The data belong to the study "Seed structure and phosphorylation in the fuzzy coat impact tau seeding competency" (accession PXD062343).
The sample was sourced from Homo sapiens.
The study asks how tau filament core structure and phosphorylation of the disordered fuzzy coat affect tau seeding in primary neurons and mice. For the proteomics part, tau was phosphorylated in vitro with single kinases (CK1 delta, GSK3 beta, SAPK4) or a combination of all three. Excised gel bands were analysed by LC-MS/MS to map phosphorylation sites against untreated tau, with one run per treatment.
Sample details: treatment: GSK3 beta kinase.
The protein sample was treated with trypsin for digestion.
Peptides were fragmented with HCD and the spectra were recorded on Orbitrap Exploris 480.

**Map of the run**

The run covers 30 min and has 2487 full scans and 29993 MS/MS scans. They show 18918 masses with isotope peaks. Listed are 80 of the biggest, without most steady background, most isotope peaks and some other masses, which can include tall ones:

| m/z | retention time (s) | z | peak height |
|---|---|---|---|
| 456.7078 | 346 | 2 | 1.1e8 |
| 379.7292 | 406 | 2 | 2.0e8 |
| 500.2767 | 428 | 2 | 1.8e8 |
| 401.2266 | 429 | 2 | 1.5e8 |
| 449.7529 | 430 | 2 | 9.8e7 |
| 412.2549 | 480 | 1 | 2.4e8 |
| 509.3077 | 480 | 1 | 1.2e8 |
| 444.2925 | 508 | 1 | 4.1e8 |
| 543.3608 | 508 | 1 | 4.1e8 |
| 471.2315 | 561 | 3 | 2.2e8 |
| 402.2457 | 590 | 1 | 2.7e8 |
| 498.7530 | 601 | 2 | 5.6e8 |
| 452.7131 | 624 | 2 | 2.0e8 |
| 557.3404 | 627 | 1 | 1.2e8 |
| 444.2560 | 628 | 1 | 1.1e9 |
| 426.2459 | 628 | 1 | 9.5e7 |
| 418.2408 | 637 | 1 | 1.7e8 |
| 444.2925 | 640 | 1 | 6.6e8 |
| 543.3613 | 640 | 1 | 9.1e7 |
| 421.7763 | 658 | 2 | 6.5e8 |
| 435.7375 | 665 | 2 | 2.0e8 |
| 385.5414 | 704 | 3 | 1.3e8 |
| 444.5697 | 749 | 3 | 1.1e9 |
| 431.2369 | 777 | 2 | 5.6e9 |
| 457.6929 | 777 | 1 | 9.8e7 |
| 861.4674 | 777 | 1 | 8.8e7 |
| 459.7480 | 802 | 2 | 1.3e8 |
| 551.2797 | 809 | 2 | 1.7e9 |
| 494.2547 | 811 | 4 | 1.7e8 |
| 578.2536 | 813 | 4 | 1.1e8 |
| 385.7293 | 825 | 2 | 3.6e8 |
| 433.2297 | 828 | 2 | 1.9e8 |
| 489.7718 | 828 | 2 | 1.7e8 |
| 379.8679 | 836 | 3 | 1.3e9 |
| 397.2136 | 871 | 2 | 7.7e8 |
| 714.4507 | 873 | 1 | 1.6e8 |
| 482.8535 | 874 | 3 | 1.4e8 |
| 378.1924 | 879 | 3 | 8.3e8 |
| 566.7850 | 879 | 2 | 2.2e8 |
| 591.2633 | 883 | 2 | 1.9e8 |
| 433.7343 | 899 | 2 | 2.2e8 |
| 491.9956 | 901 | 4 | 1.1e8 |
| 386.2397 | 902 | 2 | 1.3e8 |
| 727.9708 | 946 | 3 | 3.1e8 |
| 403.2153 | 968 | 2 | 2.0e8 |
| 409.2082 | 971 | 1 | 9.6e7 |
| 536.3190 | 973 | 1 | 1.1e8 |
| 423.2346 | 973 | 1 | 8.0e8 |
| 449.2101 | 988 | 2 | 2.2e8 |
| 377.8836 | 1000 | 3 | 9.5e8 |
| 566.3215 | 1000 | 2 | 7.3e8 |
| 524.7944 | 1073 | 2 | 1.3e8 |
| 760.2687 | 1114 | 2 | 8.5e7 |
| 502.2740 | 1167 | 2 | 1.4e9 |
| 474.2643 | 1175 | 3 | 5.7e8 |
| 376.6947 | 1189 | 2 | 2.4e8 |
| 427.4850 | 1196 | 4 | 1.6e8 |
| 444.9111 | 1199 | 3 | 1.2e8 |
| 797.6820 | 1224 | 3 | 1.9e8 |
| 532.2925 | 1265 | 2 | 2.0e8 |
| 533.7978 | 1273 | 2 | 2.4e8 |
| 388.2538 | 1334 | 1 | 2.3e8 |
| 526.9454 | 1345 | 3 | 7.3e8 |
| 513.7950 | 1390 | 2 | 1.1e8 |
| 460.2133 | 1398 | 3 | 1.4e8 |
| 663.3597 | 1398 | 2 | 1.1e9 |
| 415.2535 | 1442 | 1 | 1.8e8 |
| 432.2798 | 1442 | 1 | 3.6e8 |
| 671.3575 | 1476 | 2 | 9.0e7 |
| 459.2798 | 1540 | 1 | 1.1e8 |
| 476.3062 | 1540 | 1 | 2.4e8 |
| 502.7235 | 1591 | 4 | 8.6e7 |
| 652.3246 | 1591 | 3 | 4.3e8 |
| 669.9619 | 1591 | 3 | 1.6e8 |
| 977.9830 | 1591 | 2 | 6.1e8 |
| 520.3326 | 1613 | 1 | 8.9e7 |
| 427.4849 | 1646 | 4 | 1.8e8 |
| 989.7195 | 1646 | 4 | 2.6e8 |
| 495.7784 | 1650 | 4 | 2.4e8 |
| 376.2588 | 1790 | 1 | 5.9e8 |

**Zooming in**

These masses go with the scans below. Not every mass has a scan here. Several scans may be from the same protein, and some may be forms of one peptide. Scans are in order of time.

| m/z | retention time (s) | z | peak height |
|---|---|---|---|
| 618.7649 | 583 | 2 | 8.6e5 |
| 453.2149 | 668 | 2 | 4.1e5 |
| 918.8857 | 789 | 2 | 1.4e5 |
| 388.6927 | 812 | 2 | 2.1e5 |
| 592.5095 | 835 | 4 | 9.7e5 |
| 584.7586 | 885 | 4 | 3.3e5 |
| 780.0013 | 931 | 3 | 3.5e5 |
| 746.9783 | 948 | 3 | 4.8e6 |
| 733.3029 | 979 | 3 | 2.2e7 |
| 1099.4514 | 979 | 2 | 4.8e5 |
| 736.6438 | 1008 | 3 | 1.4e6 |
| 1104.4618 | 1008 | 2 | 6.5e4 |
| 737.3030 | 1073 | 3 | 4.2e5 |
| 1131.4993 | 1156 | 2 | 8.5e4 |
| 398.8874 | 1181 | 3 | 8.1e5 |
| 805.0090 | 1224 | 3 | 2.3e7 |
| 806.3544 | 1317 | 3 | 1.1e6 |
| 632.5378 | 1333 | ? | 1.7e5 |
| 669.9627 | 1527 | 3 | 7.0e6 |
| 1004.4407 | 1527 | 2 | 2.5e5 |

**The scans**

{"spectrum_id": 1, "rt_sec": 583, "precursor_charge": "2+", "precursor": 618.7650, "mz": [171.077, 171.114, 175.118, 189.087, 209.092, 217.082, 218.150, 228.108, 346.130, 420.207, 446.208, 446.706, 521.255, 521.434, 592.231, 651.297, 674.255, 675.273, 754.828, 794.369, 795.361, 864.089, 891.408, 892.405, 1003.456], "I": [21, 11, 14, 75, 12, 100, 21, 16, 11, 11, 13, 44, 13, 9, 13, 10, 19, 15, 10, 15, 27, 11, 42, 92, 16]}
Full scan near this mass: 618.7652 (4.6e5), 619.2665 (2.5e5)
Candidate sequences: {"SEEPGSETSDAK": "90%"}
Ion assignments: a2 189.087, b2 217.082, y2 218.150, b3 346.130, y4 420.207, y9++ 446.208, y5 521.255, y9 891.408

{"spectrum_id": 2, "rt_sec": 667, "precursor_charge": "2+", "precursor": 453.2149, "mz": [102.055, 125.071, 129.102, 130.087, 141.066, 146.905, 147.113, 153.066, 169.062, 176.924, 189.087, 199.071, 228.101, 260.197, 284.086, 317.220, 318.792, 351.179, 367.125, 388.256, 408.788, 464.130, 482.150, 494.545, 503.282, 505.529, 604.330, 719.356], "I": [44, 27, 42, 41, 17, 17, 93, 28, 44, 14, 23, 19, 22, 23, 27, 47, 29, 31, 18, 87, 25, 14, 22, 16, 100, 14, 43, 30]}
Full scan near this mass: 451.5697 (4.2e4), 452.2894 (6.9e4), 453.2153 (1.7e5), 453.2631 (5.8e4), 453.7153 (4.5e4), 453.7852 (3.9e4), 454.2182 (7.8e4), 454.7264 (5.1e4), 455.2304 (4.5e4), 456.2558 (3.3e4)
Candidate sequences: {"EGDTDAGLK": "99%"}
Ion assignments: a1 102.055, y1-H2O 129.102, y1-NH3 130.087, y1 147.113, b2-H2O 169.062, y2 260.197, b3-H2O 284.086, y3 317.220, y7-H2O++ 351.179, y4 388.256, y5 503.282, y6 604.330, y7 719.356

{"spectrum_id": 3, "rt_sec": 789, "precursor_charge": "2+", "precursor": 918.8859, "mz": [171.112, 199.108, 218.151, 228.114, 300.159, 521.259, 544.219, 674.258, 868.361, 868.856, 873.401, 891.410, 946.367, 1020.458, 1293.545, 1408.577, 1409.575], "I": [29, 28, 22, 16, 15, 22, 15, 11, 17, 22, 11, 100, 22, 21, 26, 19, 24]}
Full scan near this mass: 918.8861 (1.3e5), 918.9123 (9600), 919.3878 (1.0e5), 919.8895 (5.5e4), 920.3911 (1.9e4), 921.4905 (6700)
Relative to scan 1, the neutral mass is about 600.24 Da heavier. Shared peaks include scan 1's y2, y5 and y9. Moved by the same mass: that scan's b3 to 946.367 (b9 here), y4 to 1020.458 (y10 here).
Candidate sequences: {"TPTEDGSEEPGSETSDAK": "99%"}
Ion assignments: a2 171.112, b2 199.108, y2 218.151, b3 300.159, y5 521.259, b5 544.219, y17++ 868.361, y17++ isotope 868.856, y9-H2O 873.401, y9 891.410, b9 946.367, y10 1020.458, y13 1293.545, y14 1408.577, y14 isotope 1409.575

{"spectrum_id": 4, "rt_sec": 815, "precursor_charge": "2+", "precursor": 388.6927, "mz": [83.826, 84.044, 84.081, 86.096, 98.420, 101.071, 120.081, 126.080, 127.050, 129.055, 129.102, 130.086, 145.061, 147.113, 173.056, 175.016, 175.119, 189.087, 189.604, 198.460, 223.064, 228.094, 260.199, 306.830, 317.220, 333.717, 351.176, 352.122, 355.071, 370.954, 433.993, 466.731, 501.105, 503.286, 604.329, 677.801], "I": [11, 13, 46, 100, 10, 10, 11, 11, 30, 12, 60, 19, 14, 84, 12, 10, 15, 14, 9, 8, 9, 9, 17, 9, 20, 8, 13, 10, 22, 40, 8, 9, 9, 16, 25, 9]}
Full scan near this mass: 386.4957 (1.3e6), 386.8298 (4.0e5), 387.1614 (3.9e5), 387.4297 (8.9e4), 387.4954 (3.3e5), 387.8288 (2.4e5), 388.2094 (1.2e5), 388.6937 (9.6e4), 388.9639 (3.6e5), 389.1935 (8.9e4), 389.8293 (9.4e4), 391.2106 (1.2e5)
Compared with scan 2, this peptide measures about 129.04 Da lighter. Shared peaks include that scan's y1, y2, y3, y5 and y6.
Candidate sequences: {"GDTDAGLK": "99%"}
Ion assignments: immonium K-NH3 84.081, immonium L/I 86.096, y1-H2O 129.102, y1-NH3 130.086, a2 145.061, y1 147.113, b2 173.056, y2 260.199, y3 317.220, y7-H2O++ 351.176, y5 503.286, y6 604.329

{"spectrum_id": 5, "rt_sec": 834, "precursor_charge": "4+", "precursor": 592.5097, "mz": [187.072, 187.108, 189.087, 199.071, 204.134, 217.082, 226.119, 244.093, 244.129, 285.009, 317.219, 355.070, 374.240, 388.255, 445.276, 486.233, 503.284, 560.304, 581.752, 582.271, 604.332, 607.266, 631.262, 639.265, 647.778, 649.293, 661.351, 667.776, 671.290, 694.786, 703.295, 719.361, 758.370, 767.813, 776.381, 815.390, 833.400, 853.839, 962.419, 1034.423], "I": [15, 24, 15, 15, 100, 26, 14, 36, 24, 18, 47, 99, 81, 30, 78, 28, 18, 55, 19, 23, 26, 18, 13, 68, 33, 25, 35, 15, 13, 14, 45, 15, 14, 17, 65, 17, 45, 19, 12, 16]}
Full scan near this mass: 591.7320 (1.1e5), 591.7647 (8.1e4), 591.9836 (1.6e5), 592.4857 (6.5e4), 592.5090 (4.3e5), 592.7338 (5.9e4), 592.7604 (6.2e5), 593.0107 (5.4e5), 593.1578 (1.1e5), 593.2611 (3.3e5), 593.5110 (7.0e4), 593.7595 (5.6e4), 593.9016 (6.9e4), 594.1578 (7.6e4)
Candidate sequences: no confident match

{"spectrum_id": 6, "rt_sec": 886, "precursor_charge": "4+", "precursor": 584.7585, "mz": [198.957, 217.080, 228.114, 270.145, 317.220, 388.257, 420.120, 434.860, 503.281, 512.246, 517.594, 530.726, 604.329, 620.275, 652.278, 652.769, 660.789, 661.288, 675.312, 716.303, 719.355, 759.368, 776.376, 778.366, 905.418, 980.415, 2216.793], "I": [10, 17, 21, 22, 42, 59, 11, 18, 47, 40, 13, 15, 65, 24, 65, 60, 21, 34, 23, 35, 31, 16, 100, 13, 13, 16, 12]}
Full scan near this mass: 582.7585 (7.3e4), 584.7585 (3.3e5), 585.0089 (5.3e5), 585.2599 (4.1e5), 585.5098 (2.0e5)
Against scan 2, this peptide measures about 1430.59 Da heavier. The peaks in common include scan 2's y3, y4, y5, y6 and y7.
Candidate sequences: {"(+26)-KDQGGYTM(ox)HQDQEGDTDAGLK": "80%", "(+26)-KDQGGYTMH(ox)QDQEGDTDAGLK": "5%"}
Same sequence; the site is what is uncertain.
Ion assignments, taking the likeliest candidate: int DT 217.080, b4++ 228.114, b2 270.145, y3 317.220, y4 388.257, y5 503.281, b5 512.246, b9++ 530.726, y6 604.329, b11++ 652.278, b6 675.312, b12++ 716.303, y7 719.355, y8 776.376, y9 905.418

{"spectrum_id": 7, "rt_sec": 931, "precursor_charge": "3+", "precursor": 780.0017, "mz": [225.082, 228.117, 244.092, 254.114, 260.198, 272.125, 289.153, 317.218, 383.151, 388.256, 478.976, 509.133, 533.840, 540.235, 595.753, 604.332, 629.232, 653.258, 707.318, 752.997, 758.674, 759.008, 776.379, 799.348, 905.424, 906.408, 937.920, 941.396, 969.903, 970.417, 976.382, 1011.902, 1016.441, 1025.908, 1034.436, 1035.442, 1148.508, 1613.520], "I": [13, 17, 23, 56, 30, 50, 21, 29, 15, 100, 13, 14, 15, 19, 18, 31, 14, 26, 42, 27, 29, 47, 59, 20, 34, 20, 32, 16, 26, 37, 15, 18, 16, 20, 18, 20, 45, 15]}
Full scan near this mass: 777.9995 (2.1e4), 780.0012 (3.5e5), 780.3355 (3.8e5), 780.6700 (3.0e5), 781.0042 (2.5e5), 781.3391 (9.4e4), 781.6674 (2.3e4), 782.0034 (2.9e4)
Against scan 2, this peptide measures about 1432.57 Da heavier. The peaks in common include that scan's y2, y3, y4 and y6.
Candidate sequences: {"(fo)-KDQGGYTM(ox)HQDQEGDTDAGLK": "75%", "K(fo)DQGGYTM(ox)HQDQEGDTDAGLK": "15%"}
Same sequence; the site is what is uncertain.
Ion assignments, taking the likeliest candidate: int DQ 244.092, b2-H2O 254.114, y2 260.198, b2 272.125, y3 317.218, b3-NH3 383.151, y4 388.256, b10++ 595.753, y6 604.332, b11++ 653.258, y13++ 707.318, prec-CH4SO+++ 758.674, prec-CH4SO+++ isotope 759.008, y8 776.379, y9 905.424, y17++ 941.396, y18++ 969.903, y10-NH3 1016.441, y11 1148.508

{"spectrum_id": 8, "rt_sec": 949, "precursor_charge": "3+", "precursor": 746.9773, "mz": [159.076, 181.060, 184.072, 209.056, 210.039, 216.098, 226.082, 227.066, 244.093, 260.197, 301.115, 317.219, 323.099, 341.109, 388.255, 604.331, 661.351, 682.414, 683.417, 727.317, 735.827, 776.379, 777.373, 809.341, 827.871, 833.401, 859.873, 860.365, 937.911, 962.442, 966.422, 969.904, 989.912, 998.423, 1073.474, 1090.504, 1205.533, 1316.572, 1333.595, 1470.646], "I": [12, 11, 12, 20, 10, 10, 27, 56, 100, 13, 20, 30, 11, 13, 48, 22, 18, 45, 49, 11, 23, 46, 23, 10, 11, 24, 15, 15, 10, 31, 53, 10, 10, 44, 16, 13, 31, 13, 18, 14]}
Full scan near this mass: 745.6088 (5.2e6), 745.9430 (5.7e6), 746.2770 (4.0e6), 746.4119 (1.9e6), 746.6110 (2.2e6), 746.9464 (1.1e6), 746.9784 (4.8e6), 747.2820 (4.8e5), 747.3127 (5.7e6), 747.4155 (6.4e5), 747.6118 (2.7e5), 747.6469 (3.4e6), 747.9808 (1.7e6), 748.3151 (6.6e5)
Candidate sequences: {"DQGGYTM(ox)HQDQEGDTD(cam)AGLK": "30%", "DQGGYTM(ox)HQDQEGD(cam)TDAGLK": "30%", "DQGGYTM(ox)HQDQE(cam)GDTDAGLK": "15%"}
Same sequence; the site is what is uncertain.
Ion assignments, taking the likeliest candidate: a2 216.098, b2-H2O 226.082, b2-NH3 227.066, b2 244.093, y2 260.197, b3 301.115, y3 317.219, b4-NH3 341.109, y4 388.255, y6 661.351, y13-NH3++ 727.317, y13++ 735.827, y7 776.379, y14++ 809.341, y15-CH4SO++ 827.871, y8 833.401, y15++ 859.873, y17-CH4SO++ 937.911, y9 962.442, y18-CH4SO++ 966.422, y17++ 969.904, y18-NH3++ 989.912, y18++ 998.423, y10-NH3 1073.474, y10 1090.504, y11 1205.533, y12-NH3 1316.572, y12 1333.595, y13 1470.646

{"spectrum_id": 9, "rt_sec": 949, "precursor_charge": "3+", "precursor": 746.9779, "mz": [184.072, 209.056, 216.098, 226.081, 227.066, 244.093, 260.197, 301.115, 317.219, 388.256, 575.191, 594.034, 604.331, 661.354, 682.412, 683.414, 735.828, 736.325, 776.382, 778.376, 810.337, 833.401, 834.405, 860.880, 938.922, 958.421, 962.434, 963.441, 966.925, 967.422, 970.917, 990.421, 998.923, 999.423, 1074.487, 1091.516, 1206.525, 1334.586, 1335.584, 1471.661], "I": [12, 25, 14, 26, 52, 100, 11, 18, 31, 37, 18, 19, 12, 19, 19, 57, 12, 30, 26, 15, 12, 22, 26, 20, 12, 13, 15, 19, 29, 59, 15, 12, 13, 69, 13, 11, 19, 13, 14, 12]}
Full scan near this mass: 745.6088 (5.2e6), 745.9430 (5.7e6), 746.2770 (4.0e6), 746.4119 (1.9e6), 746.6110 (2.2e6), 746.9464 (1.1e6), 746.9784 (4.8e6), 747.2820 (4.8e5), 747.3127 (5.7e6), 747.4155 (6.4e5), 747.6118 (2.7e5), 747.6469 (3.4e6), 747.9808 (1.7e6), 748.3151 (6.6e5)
Candidate sequences: {"DQGGYTM(ox)HQDQEGD(cam)TDAGLK": "40%", "DQGGYTM(ox)HQDQEGDTD(cam)AGLK": "30%"}
Same sequence; the site is what is uncertain.
Ion assignments, taking the likeliest candidate: a2 216.098, b2-H2O 226.081, b2-NH3 227.066, b2 244.093, y2 260.197, b3 301.115, y3 317.219, y4 388.256, y6 604.331, y13++ 735.828, y7 776.382, y8 833.401

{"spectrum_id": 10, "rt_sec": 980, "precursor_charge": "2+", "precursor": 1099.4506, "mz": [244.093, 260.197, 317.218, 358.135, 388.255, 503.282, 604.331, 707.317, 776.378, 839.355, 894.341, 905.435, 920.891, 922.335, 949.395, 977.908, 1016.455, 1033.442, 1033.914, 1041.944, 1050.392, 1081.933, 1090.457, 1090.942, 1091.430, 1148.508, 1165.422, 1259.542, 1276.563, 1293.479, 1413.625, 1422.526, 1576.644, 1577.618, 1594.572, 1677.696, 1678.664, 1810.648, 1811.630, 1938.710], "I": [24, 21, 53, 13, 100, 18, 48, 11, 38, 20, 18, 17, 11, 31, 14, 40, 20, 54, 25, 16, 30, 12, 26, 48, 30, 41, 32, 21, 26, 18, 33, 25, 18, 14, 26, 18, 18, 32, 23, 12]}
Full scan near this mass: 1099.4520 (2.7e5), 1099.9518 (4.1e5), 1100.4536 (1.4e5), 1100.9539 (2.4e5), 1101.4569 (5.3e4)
Against scan 2, this peptide measures about 1292.47 Da heavier. Shared peaks include scan 2's y2, y3, y4, y5 and y6.
Candidate sequences: {"DQGGYTM(diox)HQDQEGDTDAGLK": "90%"}
Ion assignments: b2 244.093, y2 260.197, y3 317.218, b4 358.135, y4 388.255, y5 503.282, y6 604.331, y13++ 707.317, y8 776.378, y15++ 839.355, a8 894.341, y16++ 920.891, b8 922.335, y17++ 949.395, y18++ 977.908, y10-NH3 1016.455, y19++ 1041.944, b9 1050.392, prec-NH3++ 1090.942, y11 1148.508, b10 1165.422, y12-NH3 1259.542, y12 1276.563, b11 1293.479, y13 1413.625, b12 1422.526, y14 1576.644, b14 1594.572, y15 1677.696, b16 1810.648, b18 1938.710

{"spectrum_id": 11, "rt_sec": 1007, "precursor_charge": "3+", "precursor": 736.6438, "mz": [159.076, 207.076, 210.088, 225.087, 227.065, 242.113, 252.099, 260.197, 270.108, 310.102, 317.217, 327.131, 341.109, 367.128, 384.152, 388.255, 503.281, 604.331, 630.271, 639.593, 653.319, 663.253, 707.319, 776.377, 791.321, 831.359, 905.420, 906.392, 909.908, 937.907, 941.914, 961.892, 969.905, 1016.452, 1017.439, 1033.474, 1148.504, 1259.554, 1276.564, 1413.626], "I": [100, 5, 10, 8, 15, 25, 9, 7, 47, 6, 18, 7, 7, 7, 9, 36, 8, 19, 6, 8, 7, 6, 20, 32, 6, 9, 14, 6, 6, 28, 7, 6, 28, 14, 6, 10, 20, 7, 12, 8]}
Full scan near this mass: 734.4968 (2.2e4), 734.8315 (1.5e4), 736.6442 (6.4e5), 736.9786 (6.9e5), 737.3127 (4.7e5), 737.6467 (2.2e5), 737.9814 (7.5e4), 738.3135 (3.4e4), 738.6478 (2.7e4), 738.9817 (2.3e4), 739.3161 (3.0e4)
Compared with scan 10, the neutral mass is about 10.02 Da heavier. Recurring here: scan 10's y4, y5, y6, y8, y11, y12, y13 and y13++.
Candidate sequences: {"(+26)-DQGGYTM(ox)HQDQEGDTDAGLK": "85%"}
Ion assignments: a2 242.113, b2-H2O 252.099, y2 260.197, b2 270.108, b3-NH3 310.102, y3 317.217, b3 327.131, b4-NH3 367.128, b4 384.152, y4 388.255, y5 503.281, y6 604.331, y12-NH3++ 630.271, y13++ 707.319, y8 776.377, y15++ 831.359, y9 905.420, y18-CH4SO++ 937.907, y18++ 969.905, y10-NH3 1016.452, y10 1033.474, y11 1148.504, y12-NH3 1259.554, y12 1276.564, y13 1413.626

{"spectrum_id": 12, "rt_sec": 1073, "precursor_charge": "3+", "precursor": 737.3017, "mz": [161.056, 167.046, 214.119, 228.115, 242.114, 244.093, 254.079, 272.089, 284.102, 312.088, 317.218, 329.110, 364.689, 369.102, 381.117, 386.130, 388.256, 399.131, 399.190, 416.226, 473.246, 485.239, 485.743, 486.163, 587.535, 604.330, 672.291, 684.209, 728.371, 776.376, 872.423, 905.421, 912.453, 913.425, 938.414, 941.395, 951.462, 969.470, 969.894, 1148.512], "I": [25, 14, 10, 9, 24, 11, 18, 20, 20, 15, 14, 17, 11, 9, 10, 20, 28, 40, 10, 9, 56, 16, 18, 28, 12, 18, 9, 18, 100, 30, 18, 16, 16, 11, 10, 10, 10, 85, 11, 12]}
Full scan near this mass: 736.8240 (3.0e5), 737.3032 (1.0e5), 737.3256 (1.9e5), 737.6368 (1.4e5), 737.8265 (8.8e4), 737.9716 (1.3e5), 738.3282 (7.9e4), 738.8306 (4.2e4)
Candidate sequences: {"(fo)-DQGGYTM(ox)HQDQEGDTDAGLK": "35%"}
Ion assignments: a2 244.093, b2-H2O 254.079, b2 272.089, b3-NH3 312.088, y3 317.218, b3 329.110, b4-NH3 369.102, b4 386.130, y4 388.256, y6 604.330, y8 776.376, y9 905.421, y17++ 941.395, y11 1148.512

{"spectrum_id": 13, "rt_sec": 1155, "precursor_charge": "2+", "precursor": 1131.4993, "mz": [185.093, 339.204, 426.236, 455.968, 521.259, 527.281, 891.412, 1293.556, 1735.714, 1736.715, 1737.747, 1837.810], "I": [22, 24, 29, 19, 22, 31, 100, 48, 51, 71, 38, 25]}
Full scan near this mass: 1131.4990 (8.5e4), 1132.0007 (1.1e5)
Relative to scan 3, the neutral mass is about 425.23 Da heavier. The peaks in common include that scan's y5, y9 and y13.
Candidate sequences: {"SPLQTPTEDGSEEPGSETSDAK": "90%"}
Ion assignments: b2 185.093, int PLQ 339.204, b4 426.236, y5 521.259, b5 527.281, y9 891.412, y13 1293.556, y17 1735.714, y17 isotope 1736.715

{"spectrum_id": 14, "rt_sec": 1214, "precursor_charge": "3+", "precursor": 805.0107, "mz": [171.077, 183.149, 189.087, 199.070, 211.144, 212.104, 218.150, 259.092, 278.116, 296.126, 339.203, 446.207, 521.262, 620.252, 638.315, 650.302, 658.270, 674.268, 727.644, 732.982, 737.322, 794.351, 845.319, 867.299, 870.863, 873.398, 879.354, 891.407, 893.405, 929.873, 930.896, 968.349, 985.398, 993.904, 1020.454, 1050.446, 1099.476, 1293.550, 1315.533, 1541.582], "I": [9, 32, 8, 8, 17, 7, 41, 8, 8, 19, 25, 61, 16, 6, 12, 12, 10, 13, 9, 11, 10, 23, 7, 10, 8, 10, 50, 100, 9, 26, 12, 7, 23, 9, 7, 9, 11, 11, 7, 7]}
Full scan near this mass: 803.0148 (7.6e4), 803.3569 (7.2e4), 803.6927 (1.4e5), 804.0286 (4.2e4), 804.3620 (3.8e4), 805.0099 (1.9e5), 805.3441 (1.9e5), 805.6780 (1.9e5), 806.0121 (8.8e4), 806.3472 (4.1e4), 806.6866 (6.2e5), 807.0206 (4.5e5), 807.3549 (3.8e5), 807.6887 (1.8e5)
Compared with scan 3, this peptide measures about 576.25 Da heavier. Recurring here: that scan's y2, y5, y9 and y10.
Candidate sequences: {"ESPLQTPTEDGSEEPGSETSDAK + a sodium ion in place of a proton (+21.982 Da) (site open)": "90%"}
Ion assignments: int PL-CO 183.149, a2 189.087, b2-H2O 199.070, int PL 211.144, y2 218.150, b3-H2O 296.126, int PLQ 339.203, y9++ 446.207, y5 521.262, b6-H2O 638.315, y6 650.302, y13++ 658.270, y21+++ 732.982, y7 737.322, y8 794.351, y9-H2O 873.398, y17++ 879.354, y9 891.407, y18++ 929.873, y19-NH3++ 985.398, y19++ 993.904, y10 1020.454, y20++ 1050.446, y13 1315.533, y15-H2O 1541.582

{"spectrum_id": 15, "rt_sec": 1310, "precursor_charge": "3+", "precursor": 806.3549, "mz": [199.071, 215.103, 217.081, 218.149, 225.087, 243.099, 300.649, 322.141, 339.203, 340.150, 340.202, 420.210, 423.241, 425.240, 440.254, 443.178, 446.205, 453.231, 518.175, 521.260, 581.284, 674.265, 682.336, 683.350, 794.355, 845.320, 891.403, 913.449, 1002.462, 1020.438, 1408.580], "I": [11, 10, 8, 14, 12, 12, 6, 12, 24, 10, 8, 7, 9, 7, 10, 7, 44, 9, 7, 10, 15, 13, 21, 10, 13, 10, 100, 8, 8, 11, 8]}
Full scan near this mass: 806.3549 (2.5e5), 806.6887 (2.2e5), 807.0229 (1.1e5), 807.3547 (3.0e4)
Against scan 14, the neutral mass is about 4.03 Da heavier. Shared peaks include that scan's y2, y5, y8, y9, y9++ and y10.
Candidate sequences: {"(+26)-ESPLQTPTEDGSEEPGSETSDAK": "90%"}
Ion assignments: int SE-H2O 199.071, a2 215.103, int SE 217.081, y2 218.149, b2-H2O 225.087, b2 243.099, b3-H2O 322.141, int PLQ 339.203, b3 340.150, y4 420.210, a4 425.240, int PTED 443.178, y9++ 446.205, b4 453.231, y5 521.260, b5 581.284, b6 682.336, y8 794.355, y9 891.403, y10 1020.438, y14 1408.580

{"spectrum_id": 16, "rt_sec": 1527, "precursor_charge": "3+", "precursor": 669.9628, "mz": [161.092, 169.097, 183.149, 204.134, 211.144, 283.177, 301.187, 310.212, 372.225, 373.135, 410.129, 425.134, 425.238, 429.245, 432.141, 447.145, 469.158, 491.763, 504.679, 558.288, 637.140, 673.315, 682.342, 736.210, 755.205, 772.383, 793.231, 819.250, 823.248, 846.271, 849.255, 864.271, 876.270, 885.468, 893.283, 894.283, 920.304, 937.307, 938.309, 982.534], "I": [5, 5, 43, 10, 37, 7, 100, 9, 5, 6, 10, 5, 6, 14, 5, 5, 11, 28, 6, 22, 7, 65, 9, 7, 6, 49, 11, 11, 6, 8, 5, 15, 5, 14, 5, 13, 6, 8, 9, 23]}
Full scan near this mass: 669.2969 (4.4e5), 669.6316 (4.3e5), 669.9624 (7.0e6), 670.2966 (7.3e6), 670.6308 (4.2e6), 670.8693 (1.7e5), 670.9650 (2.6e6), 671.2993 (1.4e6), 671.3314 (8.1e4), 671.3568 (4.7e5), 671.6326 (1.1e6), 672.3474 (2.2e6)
Candidate sequences: {"STPTAEDVTAPLVDEGAPGK and an iron(III) ion in place of three protons (+52.911 Da), position not fixed by the fragments": "90%"}
Ion assignments: a2 161.092, int AP 169.097, int PL-CO 183.149, y2 204.134, int PL 211.144, y3-H2O 283.177, y3 301.187, int PLV 310.212, y4 372.225, int DEGA 373.135, int PLVD 425.238, y5 429.245, y10++ 491.763, y6 558.288, y7 673.315, b7 755.205, y8 772.383, y9 885.468, b9-H2O 937.307, b9-H2O isotope 938.309

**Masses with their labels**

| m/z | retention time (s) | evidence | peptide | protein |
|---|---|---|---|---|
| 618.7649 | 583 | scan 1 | SEEPGSETSDAK | MAPT |
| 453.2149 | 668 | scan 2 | EGDTDAGLK | MAPT |
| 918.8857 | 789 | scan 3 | TPTEDGSEEPGSETSDAK | MAPT |
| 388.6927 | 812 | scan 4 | GDTDAGLK | MAPT |
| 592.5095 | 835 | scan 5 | unlabelled | - |
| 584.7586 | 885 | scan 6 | (+26)-KDQGGYTM(ox)HQDQEGDTDAGLK (site uncertain) | MAPT |
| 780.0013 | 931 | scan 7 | (fo)-KDQGGYTM(ox)HQDQEGDTDAGLK (site uncertain) | MAPT |
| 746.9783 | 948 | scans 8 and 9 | DQGGYTM(ox)HQDQEGD(cam)TDAGLK (only a guess) | MAPT, if the peptide is right |
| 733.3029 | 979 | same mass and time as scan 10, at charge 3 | DQGGYTM(diox)HQDQEGDTDAGLK | MAPT |
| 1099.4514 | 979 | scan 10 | DQGGYTM(diox)HQDQEGDTDAGLK | MAPT |
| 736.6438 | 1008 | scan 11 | (+26)-DQGGYTM(ox)HQDQEGDTDAGLK | MAPT |
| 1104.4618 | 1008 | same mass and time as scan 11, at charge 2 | (+26)-DQGGYTM(ox)HQDQEGDTDAGLK | MAPT |
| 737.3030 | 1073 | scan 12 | (fo)-DQGGYTM(ox)HQDQEGDTDAGLK (only a guess) | MAPT, if the peptide is right |
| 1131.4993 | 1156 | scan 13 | SPLQTPTEDGSEEPGSETSDAK | MAPT |
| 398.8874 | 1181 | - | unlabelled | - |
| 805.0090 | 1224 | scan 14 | ESPLQTPTEDGSEEPGSETSDAK + a sodium ion in place of a proton (+21.982 Da) (site open) | MAPT |
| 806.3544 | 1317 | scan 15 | (+26)-ESPLQTPTEDGSEEPGSETSDAK | MAPT |
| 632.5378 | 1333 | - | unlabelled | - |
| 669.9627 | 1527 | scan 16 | STPTAEDVTAPLVDEGAPGK with an iron(III) ion in place of three protons (+52.911 Da); the site is not settled | MAPT |
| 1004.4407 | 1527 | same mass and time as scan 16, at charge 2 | STPTAEDVTAPLVDEGAPGK plus an iron(III) ion in place of three protons (+52.911 Da), site not determined | MAPT |

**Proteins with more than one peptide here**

- Scans 1, 2, 3, 4, 6, 7, 10, 11, 13, 14, 15 and 16: 9 peptides of Microtubule-associated protein tau (MAPT, P10636). These scans cover residues 24-87 of its 758 residues. Scans 8, 9 and 12 may belong here too.